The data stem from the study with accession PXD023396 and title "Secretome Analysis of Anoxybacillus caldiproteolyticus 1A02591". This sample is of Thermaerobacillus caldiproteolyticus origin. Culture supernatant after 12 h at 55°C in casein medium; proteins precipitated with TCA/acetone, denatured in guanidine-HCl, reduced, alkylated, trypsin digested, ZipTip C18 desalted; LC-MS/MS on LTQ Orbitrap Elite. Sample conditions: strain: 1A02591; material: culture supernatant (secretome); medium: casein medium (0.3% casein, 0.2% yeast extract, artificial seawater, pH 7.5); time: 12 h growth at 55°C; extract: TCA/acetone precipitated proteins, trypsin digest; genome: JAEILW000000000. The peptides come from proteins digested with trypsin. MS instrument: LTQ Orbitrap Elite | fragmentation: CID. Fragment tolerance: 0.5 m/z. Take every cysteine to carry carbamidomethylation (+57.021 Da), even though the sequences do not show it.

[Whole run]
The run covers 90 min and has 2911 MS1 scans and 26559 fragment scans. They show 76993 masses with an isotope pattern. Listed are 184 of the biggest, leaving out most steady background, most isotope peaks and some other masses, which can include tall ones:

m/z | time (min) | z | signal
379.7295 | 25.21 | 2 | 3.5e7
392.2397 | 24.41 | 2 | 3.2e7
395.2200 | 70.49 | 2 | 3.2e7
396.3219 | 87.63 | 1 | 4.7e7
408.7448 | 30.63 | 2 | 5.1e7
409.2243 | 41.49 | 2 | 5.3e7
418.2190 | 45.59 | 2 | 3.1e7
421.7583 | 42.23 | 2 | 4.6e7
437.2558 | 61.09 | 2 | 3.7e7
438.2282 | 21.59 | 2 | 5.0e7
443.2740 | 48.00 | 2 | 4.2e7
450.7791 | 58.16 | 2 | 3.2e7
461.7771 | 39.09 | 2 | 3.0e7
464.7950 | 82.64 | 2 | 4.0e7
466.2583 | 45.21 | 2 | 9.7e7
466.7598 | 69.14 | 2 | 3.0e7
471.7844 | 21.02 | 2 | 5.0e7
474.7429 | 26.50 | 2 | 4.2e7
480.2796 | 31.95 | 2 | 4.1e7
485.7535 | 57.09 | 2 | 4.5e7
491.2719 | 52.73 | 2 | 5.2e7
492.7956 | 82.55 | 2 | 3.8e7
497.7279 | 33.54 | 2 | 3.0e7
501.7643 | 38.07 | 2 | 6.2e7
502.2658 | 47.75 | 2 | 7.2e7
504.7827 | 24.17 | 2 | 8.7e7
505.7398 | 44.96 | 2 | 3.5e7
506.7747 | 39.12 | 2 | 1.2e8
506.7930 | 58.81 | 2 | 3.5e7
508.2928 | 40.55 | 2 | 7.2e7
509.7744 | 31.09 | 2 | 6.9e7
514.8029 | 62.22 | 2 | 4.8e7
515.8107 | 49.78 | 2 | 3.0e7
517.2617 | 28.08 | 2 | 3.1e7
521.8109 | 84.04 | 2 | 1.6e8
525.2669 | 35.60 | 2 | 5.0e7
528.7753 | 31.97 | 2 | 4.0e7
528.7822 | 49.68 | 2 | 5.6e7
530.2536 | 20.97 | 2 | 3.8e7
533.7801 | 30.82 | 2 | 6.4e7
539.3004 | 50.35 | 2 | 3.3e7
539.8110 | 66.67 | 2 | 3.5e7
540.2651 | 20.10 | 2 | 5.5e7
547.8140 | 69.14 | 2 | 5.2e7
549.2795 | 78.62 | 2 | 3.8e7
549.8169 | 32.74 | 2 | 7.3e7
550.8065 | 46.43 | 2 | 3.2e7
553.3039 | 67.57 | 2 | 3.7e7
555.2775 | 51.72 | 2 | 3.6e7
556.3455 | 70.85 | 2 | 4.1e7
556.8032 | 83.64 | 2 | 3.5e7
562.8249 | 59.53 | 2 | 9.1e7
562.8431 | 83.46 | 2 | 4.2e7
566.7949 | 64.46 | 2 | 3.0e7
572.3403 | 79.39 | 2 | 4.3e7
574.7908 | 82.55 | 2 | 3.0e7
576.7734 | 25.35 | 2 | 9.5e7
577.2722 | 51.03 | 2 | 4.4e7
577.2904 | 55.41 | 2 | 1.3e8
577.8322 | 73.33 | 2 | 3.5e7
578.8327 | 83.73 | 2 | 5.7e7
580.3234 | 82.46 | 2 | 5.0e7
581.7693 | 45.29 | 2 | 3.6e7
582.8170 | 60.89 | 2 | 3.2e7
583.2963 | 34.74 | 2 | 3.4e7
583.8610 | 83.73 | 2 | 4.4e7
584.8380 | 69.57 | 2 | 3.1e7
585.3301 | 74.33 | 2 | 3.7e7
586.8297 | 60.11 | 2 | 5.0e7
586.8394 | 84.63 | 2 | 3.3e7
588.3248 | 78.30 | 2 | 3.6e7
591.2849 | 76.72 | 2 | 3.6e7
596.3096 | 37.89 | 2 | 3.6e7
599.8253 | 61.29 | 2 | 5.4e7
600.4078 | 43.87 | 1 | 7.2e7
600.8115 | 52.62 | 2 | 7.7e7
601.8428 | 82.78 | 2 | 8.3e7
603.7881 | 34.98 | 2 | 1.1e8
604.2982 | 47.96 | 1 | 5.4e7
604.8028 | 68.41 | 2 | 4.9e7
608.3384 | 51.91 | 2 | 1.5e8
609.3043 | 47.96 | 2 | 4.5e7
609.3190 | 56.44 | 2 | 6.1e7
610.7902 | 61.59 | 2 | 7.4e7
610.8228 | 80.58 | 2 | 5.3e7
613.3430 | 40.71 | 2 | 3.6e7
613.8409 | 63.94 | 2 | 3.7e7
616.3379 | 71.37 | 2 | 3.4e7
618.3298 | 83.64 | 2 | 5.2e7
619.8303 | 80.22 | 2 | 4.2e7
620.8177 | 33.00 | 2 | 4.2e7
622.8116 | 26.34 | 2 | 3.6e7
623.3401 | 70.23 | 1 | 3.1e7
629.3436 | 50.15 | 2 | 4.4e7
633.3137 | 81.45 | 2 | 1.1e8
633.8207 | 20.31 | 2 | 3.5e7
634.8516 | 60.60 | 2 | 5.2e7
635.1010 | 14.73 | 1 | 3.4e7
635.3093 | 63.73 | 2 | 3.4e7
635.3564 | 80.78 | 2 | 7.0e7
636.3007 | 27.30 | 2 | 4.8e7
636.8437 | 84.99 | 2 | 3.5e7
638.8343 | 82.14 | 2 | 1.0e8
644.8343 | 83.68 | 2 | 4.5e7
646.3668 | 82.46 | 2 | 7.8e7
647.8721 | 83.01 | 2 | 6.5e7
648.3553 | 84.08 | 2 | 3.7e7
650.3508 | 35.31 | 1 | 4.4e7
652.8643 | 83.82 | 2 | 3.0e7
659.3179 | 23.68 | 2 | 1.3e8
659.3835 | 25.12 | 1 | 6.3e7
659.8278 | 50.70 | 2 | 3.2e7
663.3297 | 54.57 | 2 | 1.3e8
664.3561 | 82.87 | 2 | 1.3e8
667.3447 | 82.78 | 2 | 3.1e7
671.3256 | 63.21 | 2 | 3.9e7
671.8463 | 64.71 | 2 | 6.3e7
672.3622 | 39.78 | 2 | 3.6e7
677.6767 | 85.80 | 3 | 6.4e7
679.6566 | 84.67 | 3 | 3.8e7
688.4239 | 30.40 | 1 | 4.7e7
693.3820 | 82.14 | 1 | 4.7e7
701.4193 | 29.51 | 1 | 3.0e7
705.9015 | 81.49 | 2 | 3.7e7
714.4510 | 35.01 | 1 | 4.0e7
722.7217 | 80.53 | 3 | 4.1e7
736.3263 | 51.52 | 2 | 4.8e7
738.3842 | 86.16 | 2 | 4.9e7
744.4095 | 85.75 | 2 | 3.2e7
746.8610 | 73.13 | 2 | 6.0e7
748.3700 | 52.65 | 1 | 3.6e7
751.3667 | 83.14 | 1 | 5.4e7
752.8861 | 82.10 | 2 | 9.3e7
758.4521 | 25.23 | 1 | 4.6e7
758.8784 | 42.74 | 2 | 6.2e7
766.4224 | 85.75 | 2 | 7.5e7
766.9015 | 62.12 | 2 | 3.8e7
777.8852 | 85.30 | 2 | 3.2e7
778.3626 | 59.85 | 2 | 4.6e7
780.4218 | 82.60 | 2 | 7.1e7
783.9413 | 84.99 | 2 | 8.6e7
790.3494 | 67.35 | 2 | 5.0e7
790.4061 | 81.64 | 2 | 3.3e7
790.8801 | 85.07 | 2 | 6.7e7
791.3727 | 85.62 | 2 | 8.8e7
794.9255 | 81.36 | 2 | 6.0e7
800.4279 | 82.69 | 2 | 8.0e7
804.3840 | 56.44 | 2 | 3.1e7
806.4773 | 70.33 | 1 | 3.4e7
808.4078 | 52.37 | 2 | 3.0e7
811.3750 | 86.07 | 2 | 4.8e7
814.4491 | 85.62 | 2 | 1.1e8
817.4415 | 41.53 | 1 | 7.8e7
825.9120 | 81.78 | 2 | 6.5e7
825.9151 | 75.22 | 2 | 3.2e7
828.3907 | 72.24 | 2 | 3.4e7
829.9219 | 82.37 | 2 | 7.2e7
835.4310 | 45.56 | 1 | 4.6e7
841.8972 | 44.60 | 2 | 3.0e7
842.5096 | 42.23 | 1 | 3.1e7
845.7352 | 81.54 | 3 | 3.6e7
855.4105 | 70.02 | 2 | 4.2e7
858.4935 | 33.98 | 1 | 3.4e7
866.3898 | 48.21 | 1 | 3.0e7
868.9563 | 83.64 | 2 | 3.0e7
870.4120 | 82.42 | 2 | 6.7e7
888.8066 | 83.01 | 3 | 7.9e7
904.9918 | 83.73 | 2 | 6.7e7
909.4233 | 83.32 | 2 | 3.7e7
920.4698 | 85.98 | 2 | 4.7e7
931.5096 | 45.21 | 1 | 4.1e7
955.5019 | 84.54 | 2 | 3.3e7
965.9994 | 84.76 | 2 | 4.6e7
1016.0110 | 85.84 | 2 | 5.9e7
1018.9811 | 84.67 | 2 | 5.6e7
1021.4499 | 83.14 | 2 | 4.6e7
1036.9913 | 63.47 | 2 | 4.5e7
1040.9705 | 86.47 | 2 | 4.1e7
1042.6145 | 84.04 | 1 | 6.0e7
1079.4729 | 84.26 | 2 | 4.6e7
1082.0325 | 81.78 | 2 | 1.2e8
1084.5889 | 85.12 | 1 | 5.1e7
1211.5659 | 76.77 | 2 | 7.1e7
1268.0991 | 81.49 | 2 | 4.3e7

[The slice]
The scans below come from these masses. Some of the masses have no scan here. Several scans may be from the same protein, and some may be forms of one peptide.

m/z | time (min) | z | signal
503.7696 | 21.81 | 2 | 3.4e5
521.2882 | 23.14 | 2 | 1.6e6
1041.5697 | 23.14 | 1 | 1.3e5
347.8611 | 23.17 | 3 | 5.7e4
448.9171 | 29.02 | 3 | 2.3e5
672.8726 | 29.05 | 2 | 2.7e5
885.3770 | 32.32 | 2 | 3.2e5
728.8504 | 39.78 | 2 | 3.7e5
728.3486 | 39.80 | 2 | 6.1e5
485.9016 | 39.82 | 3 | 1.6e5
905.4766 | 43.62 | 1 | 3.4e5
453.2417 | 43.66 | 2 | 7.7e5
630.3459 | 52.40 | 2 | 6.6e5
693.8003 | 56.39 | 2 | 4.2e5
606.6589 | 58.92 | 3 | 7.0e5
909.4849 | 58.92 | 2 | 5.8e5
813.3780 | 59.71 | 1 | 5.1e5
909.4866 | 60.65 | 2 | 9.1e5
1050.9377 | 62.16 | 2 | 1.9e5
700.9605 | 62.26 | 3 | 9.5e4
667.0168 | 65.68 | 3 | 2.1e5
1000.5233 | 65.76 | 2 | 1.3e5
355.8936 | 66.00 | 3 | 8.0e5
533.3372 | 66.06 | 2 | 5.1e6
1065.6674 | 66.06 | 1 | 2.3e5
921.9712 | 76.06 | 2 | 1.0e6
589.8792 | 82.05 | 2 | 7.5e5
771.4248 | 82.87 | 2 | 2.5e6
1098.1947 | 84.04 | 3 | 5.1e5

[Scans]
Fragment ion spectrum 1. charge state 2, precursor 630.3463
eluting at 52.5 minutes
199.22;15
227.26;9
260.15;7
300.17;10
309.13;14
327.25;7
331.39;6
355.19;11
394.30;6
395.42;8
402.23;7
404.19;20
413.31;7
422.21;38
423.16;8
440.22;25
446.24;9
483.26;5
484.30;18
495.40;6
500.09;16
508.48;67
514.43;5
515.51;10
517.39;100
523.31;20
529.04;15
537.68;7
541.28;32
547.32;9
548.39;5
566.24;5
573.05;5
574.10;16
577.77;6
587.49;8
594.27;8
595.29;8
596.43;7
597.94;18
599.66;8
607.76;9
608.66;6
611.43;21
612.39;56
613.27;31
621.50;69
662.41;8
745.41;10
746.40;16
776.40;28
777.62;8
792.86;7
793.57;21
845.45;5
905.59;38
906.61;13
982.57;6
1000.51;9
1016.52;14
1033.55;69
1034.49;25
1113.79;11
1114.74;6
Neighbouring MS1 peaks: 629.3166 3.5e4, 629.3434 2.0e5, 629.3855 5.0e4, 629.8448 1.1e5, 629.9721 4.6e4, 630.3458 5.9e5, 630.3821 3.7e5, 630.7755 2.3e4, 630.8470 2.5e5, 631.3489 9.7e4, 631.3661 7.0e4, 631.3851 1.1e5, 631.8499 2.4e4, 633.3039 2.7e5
Putative IDs:
* LIQENDTSVLK - high
Protein: UDP-N-acetylmuramate--L-alanine ligase (murC, A0A7V9Z4F2, Thermaerobacillus caldiproteolyticus)
Peaks accounted for: y9++ (517.39), y9 (1033.55), p-H2O++ (621.50), y9-H2O++ (508.48), y8 (905.59), y7 (776.40), y9 13C (1034.49), b4 (484.30), y10++ (574.10), a2 (199.22), y9-NH3 (1016.52), y8 13C (906.61), b3 (355.19), b2 (227.26), b9 (1000.51), y4 (446.24), y5 (547.32), y6 (662.41), a3 (327.25), y2 (260.15), b9-H2O (982.57)

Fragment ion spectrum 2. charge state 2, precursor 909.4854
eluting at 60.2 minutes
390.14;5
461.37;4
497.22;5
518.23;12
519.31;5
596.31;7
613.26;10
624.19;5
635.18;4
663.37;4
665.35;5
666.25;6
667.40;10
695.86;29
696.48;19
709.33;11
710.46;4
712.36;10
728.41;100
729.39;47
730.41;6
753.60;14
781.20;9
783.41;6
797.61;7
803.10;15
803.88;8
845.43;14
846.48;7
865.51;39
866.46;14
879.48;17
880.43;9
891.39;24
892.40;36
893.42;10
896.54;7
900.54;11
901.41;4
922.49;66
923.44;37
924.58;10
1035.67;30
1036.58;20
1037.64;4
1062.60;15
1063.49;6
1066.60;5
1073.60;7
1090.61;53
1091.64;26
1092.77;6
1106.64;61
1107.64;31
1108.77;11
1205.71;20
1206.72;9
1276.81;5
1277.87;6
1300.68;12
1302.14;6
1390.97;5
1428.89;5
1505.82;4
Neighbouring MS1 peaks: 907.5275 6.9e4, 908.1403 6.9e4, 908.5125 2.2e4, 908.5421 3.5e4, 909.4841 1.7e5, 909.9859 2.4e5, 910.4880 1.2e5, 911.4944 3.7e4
Putative IDs:
* VNVN(deam)GGAVALGHPIGASGAR - high
Protein: acetyl-CoA C-acetyltransferase (HNR31_001210, A0A7V9Z5R7, Thermaerobacillus caldiproteolyticus)
Peaks accounted for: y8 (728.41), y10 (922.49), y12 (1106.64), b12 (1090.61), y8 13C (729.39), y9 (865.51), y10 13C (923.44), y12 13C (1107.64), y11 (1035.67), y16++ (695.86), b12 13C (1091.64), y11 13C (1036.58), y13 (1205.71), b10-NH3 (879.48), y18++ (803.10), a12 (1062.60), y9 13C (866.46), y17++ (753.60), y6 (518.23), b14 (1300.68), p-H2O++ (900.54), y15++ (667.40), b8 (712.36), b7 (613.26), y13 13C (1206.72), b10-NH3 13C (880.43), b10 (896.54), b12-NH3 (1073.60), b7-NH3 (596.31), b9 (783.41), y4 (390.14), y14 (1276.81), y6 13C (519.31), b16 (1428.89), y5 (461.37), y17 (1505.82)

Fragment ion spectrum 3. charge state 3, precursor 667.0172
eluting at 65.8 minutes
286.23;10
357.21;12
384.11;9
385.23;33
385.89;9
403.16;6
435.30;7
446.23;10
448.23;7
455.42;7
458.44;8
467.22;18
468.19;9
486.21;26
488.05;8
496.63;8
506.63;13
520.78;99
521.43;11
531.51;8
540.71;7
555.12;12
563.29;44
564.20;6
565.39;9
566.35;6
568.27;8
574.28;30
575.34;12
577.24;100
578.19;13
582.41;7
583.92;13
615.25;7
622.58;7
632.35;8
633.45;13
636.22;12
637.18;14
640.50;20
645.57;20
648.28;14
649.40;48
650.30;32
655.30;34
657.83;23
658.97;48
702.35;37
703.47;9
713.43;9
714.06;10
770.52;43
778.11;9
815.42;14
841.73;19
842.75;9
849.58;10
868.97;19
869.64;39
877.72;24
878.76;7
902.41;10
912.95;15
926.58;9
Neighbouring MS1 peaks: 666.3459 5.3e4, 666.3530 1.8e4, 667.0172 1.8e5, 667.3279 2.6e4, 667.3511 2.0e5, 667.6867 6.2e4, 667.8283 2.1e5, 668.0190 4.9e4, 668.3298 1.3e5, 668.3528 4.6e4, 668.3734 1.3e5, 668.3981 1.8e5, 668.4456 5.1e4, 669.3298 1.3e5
Putative IDs:
* RNPVPPFTTSSLQQEAAR - high
Protein: DNA topoisomerase 1 (topA, A0A7V9Z4R7, Thermaerobacillus caldiproteolyticus)
Peaks accounted for: b12++ (649.40), y6 (702.35), y5 (574.28), b16++ (877.72), b12-H2O++ (640.50), b4 (467.22), b17++ or y17-H2O++ (912.95), y7 (815.42), y5 13C (575.34), y4 (446.23), y8 (902.41), y6 13C (703.47), b13++ (713.43), b8++ (455.42)

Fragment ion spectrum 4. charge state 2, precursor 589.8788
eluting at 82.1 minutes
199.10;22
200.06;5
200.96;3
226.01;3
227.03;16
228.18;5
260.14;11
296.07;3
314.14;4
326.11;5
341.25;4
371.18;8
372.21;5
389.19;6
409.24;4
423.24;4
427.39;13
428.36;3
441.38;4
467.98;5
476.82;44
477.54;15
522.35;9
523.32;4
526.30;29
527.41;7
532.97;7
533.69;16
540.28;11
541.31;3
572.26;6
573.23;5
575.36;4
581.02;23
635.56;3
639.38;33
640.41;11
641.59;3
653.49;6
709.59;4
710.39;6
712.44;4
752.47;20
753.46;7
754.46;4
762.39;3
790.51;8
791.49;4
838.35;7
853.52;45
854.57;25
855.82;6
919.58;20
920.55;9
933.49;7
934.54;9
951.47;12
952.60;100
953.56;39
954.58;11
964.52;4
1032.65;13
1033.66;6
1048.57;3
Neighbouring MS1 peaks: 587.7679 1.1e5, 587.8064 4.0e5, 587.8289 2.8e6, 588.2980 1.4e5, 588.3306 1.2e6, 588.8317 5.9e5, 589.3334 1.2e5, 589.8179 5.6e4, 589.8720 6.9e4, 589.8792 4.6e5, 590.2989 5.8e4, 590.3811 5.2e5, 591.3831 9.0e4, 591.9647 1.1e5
Putative IDs:
* IIVTLIHELK - high
Protein: acetyl-CoA C-acetyltransferase (HNR31_001210, A0A7V9Z5R7, Thermaerobacillus caldiproteolyticus)
Peaks accounted for: y8 (952.60), y7 (853.52), y8++ (476.82), y8 13C (953.56), y5 (639.38), y4 (526.30), y7 13C (854.57), p-H2O++ (581.02), a2 (199.10), b8 (919.58), y6 (752.47), b2 (227.03), b9 (1032.65), b4 or y7++ (427.39), y5 13C (640.41), b5 (540.28), y2 (260.14), b5-H2O (522.35), y8-H2O (934.54), b8 13C (920.55), b7 (790.51), y3-H2O (371.18), y4 13C (527.41), y6 13C (753.46), b6 (653.49), b9 13C (1033.66), y3 (389.19), b3 (326.11), b4-H2O (409.24), b5-H2O 13C (523.32), b7 13C (791.49), b5 13C (541.31), y9-NH3 (1048.57)

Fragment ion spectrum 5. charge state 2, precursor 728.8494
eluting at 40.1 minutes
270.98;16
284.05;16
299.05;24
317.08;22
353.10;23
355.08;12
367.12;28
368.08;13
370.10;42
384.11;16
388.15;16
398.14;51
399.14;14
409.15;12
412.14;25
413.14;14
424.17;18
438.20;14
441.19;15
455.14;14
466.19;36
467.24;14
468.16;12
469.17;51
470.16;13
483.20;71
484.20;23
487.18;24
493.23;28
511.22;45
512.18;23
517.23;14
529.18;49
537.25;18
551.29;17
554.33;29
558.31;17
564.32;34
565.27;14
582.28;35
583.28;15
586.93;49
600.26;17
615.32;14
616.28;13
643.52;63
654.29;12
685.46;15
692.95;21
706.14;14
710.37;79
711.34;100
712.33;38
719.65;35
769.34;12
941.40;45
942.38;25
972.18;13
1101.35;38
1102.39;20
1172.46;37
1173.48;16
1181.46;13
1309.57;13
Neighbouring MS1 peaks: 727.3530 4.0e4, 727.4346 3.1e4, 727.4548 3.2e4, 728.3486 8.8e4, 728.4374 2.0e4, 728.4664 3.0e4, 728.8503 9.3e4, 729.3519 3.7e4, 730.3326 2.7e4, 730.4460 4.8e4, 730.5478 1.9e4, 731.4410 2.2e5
Putative IDs:
* GIIACGDDEHLQK at M+1 - high
Protein: UDP-N-acetylmuramate--L-alanine ligase (murC, A0A7V9Z4F2, Thermaerobacillus caldiproteolyticus)
Peaks accounted for: y11++ (643.52), y10++ (586.93), y8 (941.40), y3-H2O (370.10), y9 (1101.35), y10 (1172.46), p-H2O++ (719.65), b6-H2O (554.33), y8 13C (942.38), a5 (487.18), y9 13C (1102.39), y9++ (551.29), y10 13C (1173.48), b3 (284.05), y3 (388.15), b12 (1309.57), b11 (1181.46), b4 (355.08), y6 (769.34), y5 (654.29)

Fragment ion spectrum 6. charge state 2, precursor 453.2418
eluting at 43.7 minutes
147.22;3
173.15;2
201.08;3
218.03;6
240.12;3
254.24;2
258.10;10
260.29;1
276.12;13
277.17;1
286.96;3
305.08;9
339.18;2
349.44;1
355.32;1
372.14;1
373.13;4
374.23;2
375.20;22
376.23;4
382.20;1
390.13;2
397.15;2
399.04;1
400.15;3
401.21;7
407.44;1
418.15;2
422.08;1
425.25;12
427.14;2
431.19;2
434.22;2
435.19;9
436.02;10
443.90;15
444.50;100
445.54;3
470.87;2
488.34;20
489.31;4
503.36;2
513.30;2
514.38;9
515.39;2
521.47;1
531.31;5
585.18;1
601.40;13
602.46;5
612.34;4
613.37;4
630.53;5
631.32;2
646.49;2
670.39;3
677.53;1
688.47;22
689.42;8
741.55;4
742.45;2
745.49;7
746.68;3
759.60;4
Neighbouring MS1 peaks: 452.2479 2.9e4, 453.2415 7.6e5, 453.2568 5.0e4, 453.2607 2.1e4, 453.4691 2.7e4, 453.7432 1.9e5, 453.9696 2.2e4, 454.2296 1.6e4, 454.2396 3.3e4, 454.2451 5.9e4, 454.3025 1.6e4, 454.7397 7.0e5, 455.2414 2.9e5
Putative IDs:
* CGSLLVEK - high
Protein: DNA topoisomerase 1 (topA, A0A7V9Z4R7, Thermaerobacillus caldiproteolyticus)
Peaks accounted for: p-H2O++ (444.50), y3 (375.20), y6 (688.47), y4 (488.34), y5 (601.40), y2 (276.12), y2-H2O (258.10), b3 (305.08), y6 13C (689.42), y7 (745.49), b2 (218.03), b5 (531.31), y3 13C (376.23), b6-H2O (612.34), y4 13C (489.31), y6-H2O (670.39), y1 (147.22), b4-H2O (400.15), y7 13C (746.68), b5-H2O (513.30), b4 (418.15)

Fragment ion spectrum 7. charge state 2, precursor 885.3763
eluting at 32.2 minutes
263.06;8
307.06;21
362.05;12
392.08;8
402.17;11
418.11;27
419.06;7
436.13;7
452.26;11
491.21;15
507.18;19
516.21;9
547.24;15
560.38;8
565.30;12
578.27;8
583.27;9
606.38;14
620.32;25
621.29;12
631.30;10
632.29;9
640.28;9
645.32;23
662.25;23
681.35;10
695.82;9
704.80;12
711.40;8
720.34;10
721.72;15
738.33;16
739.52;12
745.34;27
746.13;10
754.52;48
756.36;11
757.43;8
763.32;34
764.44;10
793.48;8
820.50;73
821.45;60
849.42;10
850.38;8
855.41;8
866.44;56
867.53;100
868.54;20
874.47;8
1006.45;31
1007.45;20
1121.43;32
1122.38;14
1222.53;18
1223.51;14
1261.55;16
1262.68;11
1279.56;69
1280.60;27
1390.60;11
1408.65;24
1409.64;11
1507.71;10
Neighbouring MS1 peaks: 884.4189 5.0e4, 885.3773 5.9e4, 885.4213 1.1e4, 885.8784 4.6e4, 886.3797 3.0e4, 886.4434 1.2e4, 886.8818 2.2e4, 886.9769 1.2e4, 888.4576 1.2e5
Putative IDs:
* VYVEGTDDQTDEQDR - high
Protein: DNA topoisomerase 1 (topA, A0A7V9Z4R7, Thermaerobacillus caldiproteolyticus)
Peaks accounted for: y11 (1279.56), y13++ (754.52), y6 (763.32), y9 (1121.43), y8 (1006.45), y11 13C (1280.60), y6-H2O or y13-H2O++ (745.34), y3 (418.11), y12 (1408.65), y5 (662.25), y5-NH3 (645.32), b9 (1007.45), y10 (1222.53), b4 (491.21), y4 (547.24), y9 13C (1122.38), y12++ (704.80), y12 13C (1409.64), y13 (1507.71), b6-H2O (631.30), y11++ (640.28), b2 (263.06), y7-NH3 (874.47), y3 13C (419.06)

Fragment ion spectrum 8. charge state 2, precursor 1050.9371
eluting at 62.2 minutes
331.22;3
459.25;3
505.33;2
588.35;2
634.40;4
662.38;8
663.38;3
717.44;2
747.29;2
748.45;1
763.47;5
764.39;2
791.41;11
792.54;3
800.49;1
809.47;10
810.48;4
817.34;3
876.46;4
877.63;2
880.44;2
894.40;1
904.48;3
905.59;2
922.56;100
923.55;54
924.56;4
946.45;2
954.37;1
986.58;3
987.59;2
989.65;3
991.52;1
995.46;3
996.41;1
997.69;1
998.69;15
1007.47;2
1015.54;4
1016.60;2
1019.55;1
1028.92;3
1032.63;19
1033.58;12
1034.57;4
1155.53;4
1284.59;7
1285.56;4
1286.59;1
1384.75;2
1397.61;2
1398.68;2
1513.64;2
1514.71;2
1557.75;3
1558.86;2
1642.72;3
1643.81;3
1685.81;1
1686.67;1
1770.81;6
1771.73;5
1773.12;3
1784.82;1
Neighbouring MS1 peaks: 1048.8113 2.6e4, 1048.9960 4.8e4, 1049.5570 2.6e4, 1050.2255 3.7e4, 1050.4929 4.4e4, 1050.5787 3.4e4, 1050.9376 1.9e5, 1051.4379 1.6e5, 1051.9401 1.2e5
Putative IDs:
* GMQVQCIECDYEEKPQS - high
Protein: DNA topoisomerase 1 (topA, A0A7V9Z4R7, Thermaerobacillus caldiproteolyticus)
Peaks accounted for: b16++ (998.69), y10 (1284.59), b14 (1770.81), b14 13C (1771.73), y9 (1155.53), y10 13C (1285.56), b13 13C (1643.81), b13 (1642.72), y4 (459.25), y3 (331.22), y12 (1557.75), y8 (995.46), b7 (817.34), y6 (717.44), y12 13C (1558.86), y5 (588.35), b11 (1384.75), y11 (1397.61), y7 (880.44), y11 13C (1398.68), b12 (1513.64), b8 (946.45), b12 13C (1514.71), y8 13C (996.41)

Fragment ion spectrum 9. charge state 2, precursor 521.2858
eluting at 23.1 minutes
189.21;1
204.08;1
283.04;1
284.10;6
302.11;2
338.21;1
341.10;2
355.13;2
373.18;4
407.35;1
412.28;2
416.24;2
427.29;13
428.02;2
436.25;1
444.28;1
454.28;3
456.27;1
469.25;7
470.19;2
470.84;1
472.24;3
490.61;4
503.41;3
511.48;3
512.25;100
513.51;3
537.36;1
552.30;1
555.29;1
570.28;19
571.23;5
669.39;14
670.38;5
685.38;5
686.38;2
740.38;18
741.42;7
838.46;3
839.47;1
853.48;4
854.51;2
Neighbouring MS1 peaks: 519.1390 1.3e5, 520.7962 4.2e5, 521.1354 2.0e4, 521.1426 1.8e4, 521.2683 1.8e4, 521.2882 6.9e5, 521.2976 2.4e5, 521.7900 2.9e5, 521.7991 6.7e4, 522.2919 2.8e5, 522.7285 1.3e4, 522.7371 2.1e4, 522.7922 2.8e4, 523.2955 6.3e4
Putative IDs:
* TSIAVTGAHGK - high
Protein: UDP-N-acetylmuramate--L-alanine ligase (murC, A0A7V9Z4F2, Thermaerobacillus caldiproteolyticus)
Peaks accounted for: p-H2O++ (512.25), y6 (570.28), y8 (740.38), y7 (669.39), y9++ (427.29), y5 (469.25), y8 13C (741.42), b3-H2O (284.10), y7 13C (670.38), y6 13C (571.23), b4 (373.18), y9 (853.48), b5-H2O (454.28), b9 (838.46), b5 (472.24), y3 (341.10), b3 (302.11), b4-H2O (355.13), y5 13C (470.19), y9 13C (854.51), b9 13C (839.47), y2 (204.08)

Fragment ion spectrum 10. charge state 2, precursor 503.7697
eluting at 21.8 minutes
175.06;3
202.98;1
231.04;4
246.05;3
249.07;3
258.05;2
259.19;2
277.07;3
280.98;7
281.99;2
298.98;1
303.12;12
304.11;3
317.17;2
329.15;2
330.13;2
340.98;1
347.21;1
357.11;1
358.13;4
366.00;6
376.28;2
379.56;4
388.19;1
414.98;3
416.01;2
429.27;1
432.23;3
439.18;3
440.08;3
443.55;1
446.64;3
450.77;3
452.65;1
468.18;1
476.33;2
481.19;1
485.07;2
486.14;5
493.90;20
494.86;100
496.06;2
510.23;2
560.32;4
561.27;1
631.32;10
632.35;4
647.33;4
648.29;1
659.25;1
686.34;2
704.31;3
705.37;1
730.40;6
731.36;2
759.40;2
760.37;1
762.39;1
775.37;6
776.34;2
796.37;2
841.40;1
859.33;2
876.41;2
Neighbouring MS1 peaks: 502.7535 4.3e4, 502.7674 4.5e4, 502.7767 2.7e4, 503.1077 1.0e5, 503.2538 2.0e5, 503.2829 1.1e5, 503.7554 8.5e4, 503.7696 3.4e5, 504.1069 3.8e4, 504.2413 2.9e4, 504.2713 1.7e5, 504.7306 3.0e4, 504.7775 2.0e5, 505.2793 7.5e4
Putative IDs:
* EFVAQEKR - high
Protein: DNA topoisomerase 1 (topA, A0A7V9Z4R7, Thermaerobacillus caldiproteolyticus)
Peaks accounted for: p-H2O++ (494.86), y2 (303.12), y5 (631.32), y6 (730.40), y4 (560.32), y5 13C (632.35), b3-H2O (358.13), a2 (249.07), b6 (704.31), b2 (277.07), y7++ (439.18), y1 (175.06), y3 (432.23), b6-H2O (686.34), y6 13C (731.36), b6 13C (705.37), y4 13C (561.27)

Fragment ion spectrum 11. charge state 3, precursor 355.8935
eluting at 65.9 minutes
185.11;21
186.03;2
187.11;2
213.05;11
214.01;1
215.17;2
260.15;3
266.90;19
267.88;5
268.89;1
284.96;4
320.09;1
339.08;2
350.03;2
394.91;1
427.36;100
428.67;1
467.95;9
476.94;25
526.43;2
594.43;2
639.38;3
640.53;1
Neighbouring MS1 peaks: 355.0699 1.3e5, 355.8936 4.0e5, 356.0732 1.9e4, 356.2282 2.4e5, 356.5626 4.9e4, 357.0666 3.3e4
Compared with scan 4, this peptide measures about 113.08 Da lighter. Recurring here: that scan's y2, y5 and y8++. Shifted by that mass: scan 4's b3 to 213.05 (b2 here).
Putative IDs:
* IVTLIHELK - high
Protein: acetyl-CoA C-acetyltransferase (HNR31_001210, A0A7V9Z5R7, Thermaerobacillus caldiproteolyticus)
Peaks accounted for: y7++ or b4 (427.36), y8++ (476.94), a2 (185.11), b2 (213.05), y8-H2O++ (467.95), y5 (639.38), y2 (260.15), y5 13C (640.53)

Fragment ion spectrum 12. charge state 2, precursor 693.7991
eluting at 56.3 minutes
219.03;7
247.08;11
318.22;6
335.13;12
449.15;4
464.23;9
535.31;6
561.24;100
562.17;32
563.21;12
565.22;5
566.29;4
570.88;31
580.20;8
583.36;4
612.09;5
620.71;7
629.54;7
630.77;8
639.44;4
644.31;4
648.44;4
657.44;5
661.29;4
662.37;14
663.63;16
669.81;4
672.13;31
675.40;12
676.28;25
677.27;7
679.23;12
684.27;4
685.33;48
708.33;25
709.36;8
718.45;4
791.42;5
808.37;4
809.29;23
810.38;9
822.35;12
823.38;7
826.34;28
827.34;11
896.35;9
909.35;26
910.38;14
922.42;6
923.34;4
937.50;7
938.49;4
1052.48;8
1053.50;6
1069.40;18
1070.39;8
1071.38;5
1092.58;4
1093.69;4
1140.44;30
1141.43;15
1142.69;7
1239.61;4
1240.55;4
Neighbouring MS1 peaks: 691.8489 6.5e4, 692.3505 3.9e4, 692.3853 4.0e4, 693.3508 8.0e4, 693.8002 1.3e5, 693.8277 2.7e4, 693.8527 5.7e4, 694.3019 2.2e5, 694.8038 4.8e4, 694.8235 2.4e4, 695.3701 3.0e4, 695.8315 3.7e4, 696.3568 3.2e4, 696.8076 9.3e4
Putative IDs:
* FVACSNFPECR - high
Protein: DNA topoisomerase 1 (topA, A0A7V9Z4R7, Thermaerobacillus caldiproteolyticus)
Peaks accounted for: y4 (561.24), y4 13C (562.17), y9++ (570.88), y9 (1140.44), b7 (826.34), y7 (909.35), y5 (708.33), b7-NH3 (809.29), y8 (1069.40), y9 13C (1141.43), y7 13C (910.38), y2 (335.13), y6 (822.35), b6 (679.23), b2 (247.08), b7 13C (827.34), y3 (464.23), b7-NH3 13C (810.38), b9 (1052.48), y5 13C (709.36), y8 13C (1070.39), y6 13C (823.38), y8++ (535.31), b3 (318.22), b9 13C (1053.50), b5 (565.22), b6-H2O (661.29), b7-H2O (808.37), y10 (1239.61), y10 13C (1240.55)

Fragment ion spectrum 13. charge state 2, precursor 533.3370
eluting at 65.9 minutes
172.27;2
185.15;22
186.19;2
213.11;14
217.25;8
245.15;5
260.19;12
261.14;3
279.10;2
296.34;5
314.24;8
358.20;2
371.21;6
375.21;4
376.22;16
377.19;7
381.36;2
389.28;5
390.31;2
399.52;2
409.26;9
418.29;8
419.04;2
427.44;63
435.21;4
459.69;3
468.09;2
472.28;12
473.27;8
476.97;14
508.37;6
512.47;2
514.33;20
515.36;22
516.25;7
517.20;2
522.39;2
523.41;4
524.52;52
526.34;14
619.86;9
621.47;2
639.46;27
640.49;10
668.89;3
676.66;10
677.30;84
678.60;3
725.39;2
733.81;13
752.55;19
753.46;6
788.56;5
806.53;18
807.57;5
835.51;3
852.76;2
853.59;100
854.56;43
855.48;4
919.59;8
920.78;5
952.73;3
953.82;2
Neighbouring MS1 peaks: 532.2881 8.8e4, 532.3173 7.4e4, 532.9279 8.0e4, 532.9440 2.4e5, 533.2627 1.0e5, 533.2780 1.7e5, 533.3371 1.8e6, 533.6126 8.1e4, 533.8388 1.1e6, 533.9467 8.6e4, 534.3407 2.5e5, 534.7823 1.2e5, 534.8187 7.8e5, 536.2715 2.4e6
The same neutral mass as scan 11, in a different charge state and at about the same time. The peaks in common include scan 11's b2, y2, y5 and y8++.
Putative IDs:
* IVTLIHELK - high
Protein: acetyl-CoA C-acetyltransferase (HNR31_001210, A0A7V9Z5R7, Thermaerobacillus caldiproteolyticus)
Peaks accounted for: y7 (853.59), b6 (677.30), y7++ or b4 (427.44), p-H2O++ (524.52), y7 13C (854.56), y5 (639.46), a2 (185.15), y6 (752.55), b7 (806.53), y4 (526.34), y8++ (476.97), b2 (213.11), y2 (260.19), y5 13C (640.49), b4-H2O (409.26), b8 (919.59), b3 (314.24), y4-H2O (508.37), y3-H2O (371.21), y6 13C (753.46), b3-H2O (296.34), y3 (389.28), b7 13C (807.57), b8 13C (920.78), b7-H2O (788.56), y8 (952.73), y7-H2O (835.51), a5 (512.47), y8 13C (953.82), y3 13C (390.31), b5-H2O (522.39)

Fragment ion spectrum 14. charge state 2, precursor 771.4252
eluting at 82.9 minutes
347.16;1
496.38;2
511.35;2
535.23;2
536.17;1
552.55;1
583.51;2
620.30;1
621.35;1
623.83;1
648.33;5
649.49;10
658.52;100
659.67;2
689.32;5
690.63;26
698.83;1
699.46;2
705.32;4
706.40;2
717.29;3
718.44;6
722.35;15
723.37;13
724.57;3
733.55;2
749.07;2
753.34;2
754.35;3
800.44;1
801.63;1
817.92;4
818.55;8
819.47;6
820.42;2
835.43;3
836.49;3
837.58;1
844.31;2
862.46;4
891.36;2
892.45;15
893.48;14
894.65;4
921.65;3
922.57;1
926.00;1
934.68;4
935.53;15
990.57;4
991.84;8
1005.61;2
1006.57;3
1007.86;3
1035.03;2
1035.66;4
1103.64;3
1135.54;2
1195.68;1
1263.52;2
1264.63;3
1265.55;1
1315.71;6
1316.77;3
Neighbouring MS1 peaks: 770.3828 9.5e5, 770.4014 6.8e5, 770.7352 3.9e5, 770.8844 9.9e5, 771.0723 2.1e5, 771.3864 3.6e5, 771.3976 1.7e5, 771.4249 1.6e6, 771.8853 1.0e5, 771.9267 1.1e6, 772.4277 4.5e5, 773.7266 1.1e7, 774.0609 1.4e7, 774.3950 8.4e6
Putative IDs:
* LLPDLQEGETVISK - fairly high
Protein: DNA topoisomerase 1 (topA, A0A7V9Z4R7, Thermaerobacillus caldiproteolyticus)
Peaks accounted for: y12++ (658.52), y12-H2O++ (649.49), y12 (1315.71), y8 (862.46), y9 (990.57), y12 13C (1316.77), y10 (1103.64), y7 (733.55)

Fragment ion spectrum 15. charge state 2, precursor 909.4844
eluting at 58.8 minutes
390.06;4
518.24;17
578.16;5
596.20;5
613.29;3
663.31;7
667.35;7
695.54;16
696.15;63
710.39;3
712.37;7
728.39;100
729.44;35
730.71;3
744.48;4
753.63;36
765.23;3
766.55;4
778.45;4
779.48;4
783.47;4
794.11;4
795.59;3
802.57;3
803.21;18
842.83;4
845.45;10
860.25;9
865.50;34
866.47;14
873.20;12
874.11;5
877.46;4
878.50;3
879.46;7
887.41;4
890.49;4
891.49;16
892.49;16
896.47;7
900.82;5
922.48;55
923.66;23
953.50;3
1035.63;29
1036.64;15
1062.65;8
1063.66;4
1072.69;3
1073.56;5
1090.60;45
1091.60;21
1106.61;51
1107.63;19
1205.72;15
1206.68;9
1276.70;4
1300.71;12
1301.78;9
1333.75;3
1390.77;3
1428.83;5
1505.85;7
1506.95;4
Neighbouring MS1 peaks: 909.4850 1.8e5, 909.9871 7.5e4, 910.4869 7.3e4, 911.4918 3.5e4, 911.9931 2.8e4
The same precursor as scan 2. Recurring here: that scan's y12, y13, y14, y15++, y16++, y17, y17++ and y18++.
Putative IDs:
* VNVN(deam)GGAVALGHPIGASGAR - high
Protein: acetyl-CoA C-acetyltransferase (HNR31_001210, A0A7V9Z5R7, Thermaerobacillus caldiproteolyticus)
Peaks accounted for: y8 (728.39), y16++ (696.15), y10 (922.48), y12 (1106.61), b12 (1090.60), y17++ (753.63), y8 13C (729.44), y9 (865.50), y11 (1035.63), y10 13C (923.66), b12 13C (1091.60), y12 13C (1107.63), y18++ (803.21), y6 (518.24), y11 13C (1036.64), y13 (1205.72), y9 13C (866.47), b14 (1300.71), b14 13C (1301.78), y19++ (860.25), y13 13C (1206.68), a12 (1062.65), b10 (896.47), b8 (712.37), b10-NH3 (879.46), y15++ (667.35), y17 (1505.85), b7-NH3 (596.20), b12-NH3 (1073.56), b16 (1428.83), y17 13C (1506.95), b9 (783.47), y14 (1276.70), b11 (953.50), b12-H2O (1072.69), y16 (1390.77), b7 (613.29), y15 (1333.75), y8-H2O (710.39)

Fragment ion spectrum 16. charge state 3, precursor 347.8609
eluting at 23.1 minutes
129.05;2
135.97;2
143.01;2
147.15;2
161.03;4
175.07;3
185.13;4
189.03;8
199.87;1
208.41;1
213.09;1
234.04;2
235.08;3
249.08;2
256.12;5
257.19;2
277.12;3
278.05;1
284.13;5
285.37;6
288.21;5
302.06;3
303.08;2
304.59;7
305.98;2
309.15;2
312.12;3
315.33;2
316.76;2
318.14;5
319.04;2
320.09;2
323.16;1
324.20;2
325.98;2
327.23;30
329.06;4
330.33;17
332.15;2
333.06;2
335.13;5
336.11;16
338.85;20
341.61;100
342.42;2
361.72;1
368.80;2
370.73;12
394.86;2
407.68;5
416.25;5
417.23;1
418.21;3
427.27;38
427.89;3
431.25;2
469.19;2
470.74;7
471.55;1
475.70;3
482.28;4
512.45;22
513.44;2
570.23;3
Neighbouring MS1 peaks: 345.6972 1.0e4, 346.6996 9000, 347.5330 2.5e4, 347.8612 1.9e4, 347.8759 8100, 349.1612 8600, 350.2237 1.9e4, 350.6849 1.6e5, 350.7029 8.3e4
The same neutral mass as scan 9, at another charge and at about the same time. The peaks in common include that scan's b3, y6 and y9++.
Putative IDs:
* TSIAVTGAHGK - high
Protein: UDP-N-acetylmuramate--L-alanine ligase (murC, A0A7V9Z4F2, Thermaerobacillus caldiproteolyticus)
Peaks accounted for: y9++ (427.27), y8++ (370.73), b2 (189.03), y6 (570.23), b3 (302.06)

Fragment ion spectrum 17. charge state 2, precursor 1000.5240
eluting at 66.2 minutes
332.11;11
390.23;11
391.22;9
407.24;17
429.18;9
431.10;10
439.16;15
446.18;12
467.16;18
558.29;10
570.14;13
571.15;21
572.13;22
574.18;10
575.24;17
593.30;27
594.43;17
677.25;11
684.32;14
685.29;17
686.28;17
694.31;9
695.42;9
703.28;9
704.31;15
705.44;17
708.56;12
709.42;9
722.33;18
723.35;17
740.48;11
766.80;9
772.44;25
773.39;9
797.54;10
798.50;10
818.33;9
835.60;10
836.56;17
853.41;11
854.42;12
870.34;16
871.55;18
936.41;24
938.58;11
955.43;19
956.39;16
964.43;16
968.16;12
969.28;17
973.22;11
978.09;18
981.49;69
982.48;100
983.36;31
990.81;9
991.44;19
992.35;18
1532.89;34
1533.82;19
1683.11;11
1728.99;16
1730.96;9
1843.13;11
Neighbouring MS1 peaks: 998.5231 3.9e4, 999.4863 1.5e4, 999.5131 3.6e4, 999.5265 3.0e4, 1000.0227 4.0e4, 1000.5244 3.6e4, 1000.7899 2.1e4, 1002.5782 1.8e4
Putative IDs:
* RNPVPPFTTSSLQQEAAR at M+1 - medium
Protein: DNA topoisomerase 1 (topA, A0A7V9Z4R7, Thermaerobacillus caldiproteolyticus), if the peptide is right
Peaks accounted for: a9 (982.48), y14 (1532.89), y14 13C (1533.82), b4 (467.16), y6-NH3 (685.29), y16 (1728.99), a4 (439.16), y6-H2O (684.32), y4 (446.18), y17 (1843.13), y7-NH3 (798.50), y5 (574.18), y4-NH3 (429.18), y14++ (766.80)

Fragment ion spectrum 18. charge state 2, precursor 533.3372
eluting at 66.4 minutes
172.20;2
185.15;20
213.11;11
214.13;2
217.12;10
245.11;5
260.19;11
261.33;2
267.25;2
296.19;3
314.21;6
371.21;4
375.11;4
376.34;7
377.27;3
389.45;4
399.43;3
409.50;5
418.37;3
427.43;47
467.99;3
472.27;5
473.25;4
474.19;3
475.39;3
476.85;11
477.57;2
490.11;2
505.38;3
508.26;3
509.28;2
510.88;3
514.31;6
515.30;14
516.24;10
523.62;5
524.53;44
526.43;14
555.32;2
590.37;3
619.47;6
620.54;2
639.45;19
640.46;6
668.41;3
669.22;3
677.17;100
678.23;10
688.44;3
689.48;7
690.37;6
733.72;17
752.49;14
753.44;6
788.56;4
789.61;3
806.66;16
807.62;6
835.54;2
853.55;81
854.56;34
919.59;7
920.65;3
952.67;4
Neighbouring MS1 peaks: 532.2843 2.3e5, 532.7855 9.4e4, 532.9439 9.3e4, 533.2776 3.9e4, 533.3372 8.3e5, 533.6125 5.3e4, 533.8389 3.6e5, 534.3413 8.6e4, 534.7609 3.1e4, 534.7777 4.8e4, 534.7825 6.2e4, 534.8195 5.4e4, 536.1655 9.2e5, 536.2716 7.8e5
Same precursor as scan 13. The peaks in common include that scan's b8, y2, y4, y5, y6, y7, y8 and y8++.
Putative IDs:
* IVTLIHELK - high
Protein: acetyl-CoA C-acetyltransferase (HNR31_001210, A0A7V9Z5R7, Thermaerobacillus caldiproteolyticus)
Peaks accounted for: y7 (853.55), y7++ or b4 (427.43), p-H2O++ (524.53), y7 13C (854.56), a2 (185.15), y5 (639.45), b7 (806.66), y6 (752.49), y4 (526.43), b2 (213.11), y2 (260.19), y8++ (476.85), b8 (919.59), b3 (314.21), y5 13C (640.46), b7 13C (807.62), y6 13C (753.44), y8 (952.67), y3-H2O (371.21), b7-H2O (788.56), b8 13C (920.65), b3-H2O (296.19), y4-H2O (508.26), y7-H2O (835.54)

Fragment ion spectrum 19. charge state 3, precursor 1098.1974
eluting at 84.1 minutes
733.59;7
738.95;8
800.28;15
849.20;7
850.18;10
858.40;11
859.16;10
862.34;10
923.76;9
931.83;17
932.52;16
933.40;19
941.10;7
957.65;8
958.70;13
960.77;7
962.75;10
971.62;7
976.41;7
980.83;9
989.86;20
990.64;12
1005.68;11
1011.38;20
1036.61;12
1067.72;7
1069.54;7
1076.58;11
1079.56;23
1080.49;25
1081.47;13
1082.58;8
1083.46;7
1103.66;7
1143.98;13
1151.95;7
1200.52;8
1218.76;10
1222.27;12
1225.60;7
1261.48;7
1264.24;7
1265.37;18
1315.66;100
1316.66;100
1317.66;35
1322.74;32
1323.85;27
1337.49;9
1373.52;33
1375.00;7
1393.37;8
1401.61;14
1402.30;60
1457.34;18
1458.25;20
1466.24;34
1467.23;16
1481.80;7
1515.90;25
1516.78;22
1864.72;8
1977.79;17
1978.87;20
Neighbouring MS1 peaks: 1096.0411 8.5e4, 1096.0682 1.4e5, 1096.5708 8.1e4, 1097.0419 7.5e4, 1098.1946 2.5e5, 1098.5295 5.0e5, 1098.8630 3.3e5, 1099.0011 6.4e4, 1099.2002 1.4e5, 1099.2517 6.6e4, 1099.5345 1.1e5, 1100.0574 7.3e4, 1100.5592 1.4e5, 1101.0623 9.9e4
Compared with scan 7, the neutral mass is about 1522.83 Da heavier. Moved by the same mass, divided by the ion's charge: that scan's y11++ to 1401.61 (y25++ here), y12++ to 1466.24 (y26++ here), y13++ to 1515.90 (y27++ here).
Putative IDs:
* VYVEGTDDQTDEQDRLLPDLQEGETVISK - high
Protein: DNA topoisomerase 1 (topA, A0A7V9Z4R7, Thermaerobacillus caldiproteolyticus)
Peaks accounted for: y12 (1315.66), y12 13C (1316.66), y26++ (1466.24), b24++ or y24++ (1373.52), y23++ (1322.74), a10 (1080.49), y27++ (1515.90), b17++ (989.86), b17 13C (1978.87), b16++ (933.40), y22++ (1265.37), y26-H2O++ (1457.34), b17 (1977.79), y25++ (1401.61), y11 (1218.76), y8 (862.34), b16 (1864.72), y11-H2O (1200.52), y7 (733.59), y10 (1103.66), b20++ (1151.95)

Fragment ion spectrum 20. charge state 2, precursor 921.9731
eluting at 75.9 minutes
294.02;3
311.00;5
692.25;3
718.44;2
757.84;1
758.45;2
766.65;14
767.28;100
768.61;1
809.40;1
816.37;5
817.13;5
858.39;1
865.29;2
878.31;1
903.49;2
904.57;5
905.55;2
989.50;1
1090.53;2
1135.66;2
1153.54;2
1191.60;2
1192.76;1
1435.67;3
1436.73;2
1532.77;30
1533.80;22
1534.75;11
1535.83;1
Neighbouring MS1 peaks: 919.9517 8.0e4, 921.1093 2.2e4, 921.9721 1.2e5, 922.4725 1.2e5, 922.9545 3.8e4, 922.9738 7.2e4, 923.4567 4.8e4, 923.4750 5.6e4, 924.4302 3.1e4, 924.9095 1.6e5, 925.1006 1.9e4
Putative IDs:
* NPVPPFTTSSLQQEAAR - fairly high
Protein: DNA topoisomerase 1 (topA, A0A7V9Z4R7, Thermaerobacillus caldiproteolyticus)
Peaks accounted for: y14++ (767.28), y14 (1532.77), y14 13C (1533.80), y15++ (816.37), b3 (311.00), y13 (1435.67), b3-NH3 (294.02), y13 13C (1436.73), y16++ (865.29)

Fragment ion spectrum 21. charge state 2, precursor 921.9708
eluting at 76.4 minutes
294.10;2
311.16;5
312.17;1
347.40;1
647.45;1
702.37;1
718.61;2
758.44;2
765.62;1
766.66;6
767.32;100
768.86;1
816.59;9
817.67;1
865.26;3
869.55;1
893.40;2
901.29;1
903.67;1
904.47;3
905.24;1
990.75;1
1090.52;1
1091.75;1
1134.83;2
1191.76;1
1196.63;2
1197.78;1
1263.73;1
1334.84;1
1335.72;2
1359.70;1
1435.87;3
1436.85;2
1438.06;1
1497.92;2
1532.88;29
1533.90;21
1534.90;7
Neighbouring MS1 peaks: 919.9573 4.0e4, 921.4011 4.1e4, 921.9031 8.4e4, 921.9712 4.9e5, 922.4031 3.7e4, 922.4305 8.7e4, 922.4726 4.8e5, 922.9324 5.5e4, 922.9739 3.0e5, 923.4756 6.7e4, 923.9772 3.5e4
The same precursor as scan 20. The peaks in common include scan 20's b3, y13, y14, y14++, y15++ and y16++.
Putative IDs:
* NPVPPFTTSSLQQEAAR - fairly high
Protein: DNA topoisomerase 1 (topA, A0A7V9Z4R7, Thermaerobacillus caldiproteolyticus)
Peaks accounted for: y14++ (767.32), y14 (1532.88), y14 13C (1533.90), y15++ (816.59), b3 (311.16), y13 (1435.87), y16++ (865.26), y13 13C (1436.85), b3-NH3 (294.10)

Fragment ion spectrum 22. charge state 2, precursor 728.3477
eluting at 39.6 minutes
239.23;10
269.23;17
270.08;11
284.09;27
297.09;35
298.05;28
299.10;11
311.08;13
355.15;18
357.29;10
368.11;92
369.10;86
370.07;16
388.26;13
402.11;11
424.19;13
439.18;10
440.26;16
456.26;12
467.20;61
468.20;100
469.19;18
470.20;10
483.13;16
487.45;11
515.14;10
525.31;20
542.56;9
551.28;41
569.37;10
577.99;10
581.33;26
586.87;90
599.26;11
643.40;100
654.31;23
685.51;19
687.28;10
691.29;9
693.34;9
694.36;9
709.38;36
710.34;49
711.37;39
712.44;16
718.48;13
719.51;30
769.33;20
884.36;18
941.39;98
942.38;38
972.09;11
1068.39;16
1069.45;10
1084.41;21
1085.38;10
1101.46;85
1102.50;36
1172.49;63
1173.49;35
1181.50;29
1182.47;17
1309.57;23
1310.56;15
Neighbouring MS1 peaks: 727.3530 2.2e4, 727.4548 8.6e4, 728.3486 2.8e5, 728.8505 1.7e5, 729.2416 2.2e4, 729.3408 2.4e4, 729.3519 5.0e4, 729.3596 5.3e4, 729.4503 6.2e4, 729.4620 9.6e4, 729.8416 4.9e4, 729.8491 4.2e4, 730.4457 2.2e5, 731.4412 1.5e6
Putative IDs:
* GIIACGDDEHLQK - high
Protein: UDP-N-acetylmuramate--L-alanine ligase (murC, A0A7V9Z4F2, Thermaerobacillus caldiproteolyticus)
Peaks accounted for: y11++ (643.40), y8 (941.39), y10++ (586.87), y9 (1101.46), y10 (1172.49), y9++ (551.28), y8 13C (942.38), y9 13C (1102.50), y10 13C (1173.49), p-H2O++ (719.51), b11 (1181.50), b3 (284.09), y5 (654.31), b12 (1309.57), y9-NH3 (1084.41), y4 (525.31), y6 (769.33), y7 (884.36), b4 (355.15), b11 13C (1182.47), b10 (1068.39), b12 13C (1310.56), y3 (388.26), b7 (687.28), b10 13C (1069.45), b5 (515.14), y9-NH3 13C (1085.38)

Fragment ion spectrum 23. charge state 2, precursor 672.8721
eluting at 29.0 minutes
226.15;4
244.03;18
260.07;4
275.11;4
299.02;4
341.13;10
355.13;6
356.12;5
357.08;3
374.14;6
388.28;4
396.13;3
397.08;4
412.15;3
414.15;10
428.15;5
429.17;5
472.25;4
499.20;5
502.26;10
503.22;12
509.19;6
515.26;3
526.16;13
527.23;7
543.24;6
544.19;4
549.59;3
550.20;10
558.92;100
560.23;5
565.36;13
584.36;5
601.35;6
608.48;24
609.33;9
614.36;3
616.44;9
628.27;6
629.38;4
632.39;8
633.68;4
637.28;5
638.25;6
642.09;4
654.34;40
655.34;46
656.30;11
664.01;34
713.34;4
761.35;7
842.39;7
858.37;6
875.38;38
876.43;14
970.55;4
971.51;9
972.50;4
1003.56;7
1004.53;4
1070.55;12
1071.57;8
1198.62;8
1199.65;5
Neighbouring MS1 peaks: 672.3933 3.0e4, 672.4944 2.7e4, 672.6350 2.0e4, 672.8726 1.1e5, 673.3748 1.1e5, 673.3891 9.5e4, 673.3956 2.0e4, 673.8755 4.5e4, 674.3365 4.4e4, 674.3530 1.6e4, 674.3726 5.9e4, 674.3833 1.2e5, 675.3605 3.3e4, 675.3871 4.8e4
Putative IDs:
* LDLKNEEEVKK - high
Protein: DNA topoisomerase 1 (topA, A0A7V9Z4R7, Thermaerobacillus caldiproteolyticus)
Peaks accounted for: y9++ (558.92), y7 (875.38), p-H2O++ (664.01), y7 13C (876.43), y4 (503.22), b9 (1070.55), y8++ (502.26), b8 (971.51), y10++ (616.44), b10 (1198.62), b9 13C (1071.57), y5 (632.39), y8 (1003.56), b7 (842.39), y6 (761.35), y3 (374.14), y7-NH3 (858.37), b5 (584.36), b10 13C (1199.65), y8 13C (1004.53), b6 (713.34), b8 13C (972.50), y2 (275.11), y5-H2O (614.36)

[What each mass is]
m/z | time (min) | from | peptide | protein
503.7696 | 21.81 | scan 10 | EFVAQEKR | topA
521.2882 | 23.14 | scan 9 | TSIAVTGAHGK | murC
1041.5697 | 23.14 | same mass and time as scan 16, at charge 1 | TSIAVTGAHGK | murC
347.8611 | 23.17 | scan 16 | TSIAVTGAHGK | murC
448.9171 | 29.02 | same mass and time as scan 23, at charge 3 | LDLKNEEEVKK | topA
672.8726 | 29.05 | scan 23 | LDLKNEEEVKK | topA
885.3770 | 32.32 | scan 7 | VYVEGTDDQTDEQDR | topA
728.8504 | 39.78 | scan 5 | GIIACGDDEHLQK at M+1 | murC
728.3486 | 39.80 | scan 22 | GIIACGDDEHLQK | murC
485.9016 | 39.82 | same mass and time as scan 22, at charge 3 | GIIACGDDEHLQK | murC
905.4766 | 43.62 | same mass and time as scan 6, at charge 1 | CGSLLVEK | topA
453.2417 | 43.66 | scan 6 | CGSLLVEK | topA
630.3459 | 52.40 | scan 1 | LIQENDTSVLK | murC
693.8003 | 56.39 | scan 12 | FVACSNFPECR | topA
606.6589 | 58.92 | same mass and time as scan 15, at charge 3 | VNVN(deam)GGAVALGHPIGASGAR | acetyl-CoA C-acetyltransferase (A0A7V9Z5R7)
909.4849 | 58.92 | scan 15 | VNVN(deam)GGAVALGHPIGASGAR | acetyl-CoA C-acetyltransferase (A0A7V9Z5R7)
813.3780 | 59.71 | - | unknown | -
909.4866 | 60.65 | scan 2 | VNVN(deam)GGAVALGHPIGASGAR | acetyl-CoA C-acetyltransferase (A0A7V9Z5R7)
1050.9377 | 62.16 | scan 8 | GMQVQCIECDYEEKPQS | topA
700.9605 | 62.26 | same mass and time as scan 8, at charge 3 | GMQVQCIECDYEEKPQS | topA
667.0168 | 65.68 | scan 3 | RNPVPPFTTSSLQQEAAR | topA
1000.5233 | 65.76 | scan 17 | RNPVPPFTTSSLQQEAAR at M+1 (uncertain) | topA, if the peptide is right
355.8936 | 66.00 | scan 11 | IVTLIHELK | acetyl-CoA C-acetyltransferase (A0A7V9Z5R7)
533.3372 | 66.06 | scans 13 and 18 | IVTLIHELK | acetyl-CoA C-acetyltransferase (A0A7V9Z5R7)
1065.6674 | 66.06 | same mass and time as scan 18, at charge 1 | IVTLIHELK | acetyl-CoA C-acetyltransferase (A0A7V9Z5R7)
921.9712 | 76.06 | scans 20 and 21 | NPVPPFTTSSLQQEAAR | topA
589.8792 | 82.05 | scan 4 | IIVTLIHELK | acetyl-CoA C-acetyltransferase (A0A7V9Z5R7)
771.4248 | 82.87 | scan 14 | LLPDLQEGETVISK | topA
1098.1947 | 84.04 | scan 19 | VYVEGTDDQTDEQDRLLPDLQEGETVISK | topA

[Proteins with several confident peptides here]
- Scans 1, 5, 9, 16 and 22: 3 peptides of UDP-N-acetylmuramate--L-alanine ligase (murC, A0A7V9Z4F2, Thermaerobacillus caldiproteolyticus). These scans cover residues 102-112, 199-211 and 395-405 of its 433 residues.
- Scans 2, 4, 11, 13, 15 and 18: 3 peptides of acetyl-CoA C-acetyltransferase (HNR31_001210, A0A7V9Z5R7, Thermaerobacillus caldiproteolyticus). These scans cover residues 338-367 of its 393 residues.
- Scans 3, 6, 7, 8, 10, 12, 14, 19, 20, 21 and 23: 10 peptides of DNA topoisomerase 1 (topA, A0A7V9Z4R7, Thermaerobacillus caldiproteolyticus). These scans cover residues 216-226, 248-265, 325-332, 417-445, 596-606, 663-670 and 675-691 of its 691 residues. Scan 17 may belong here too.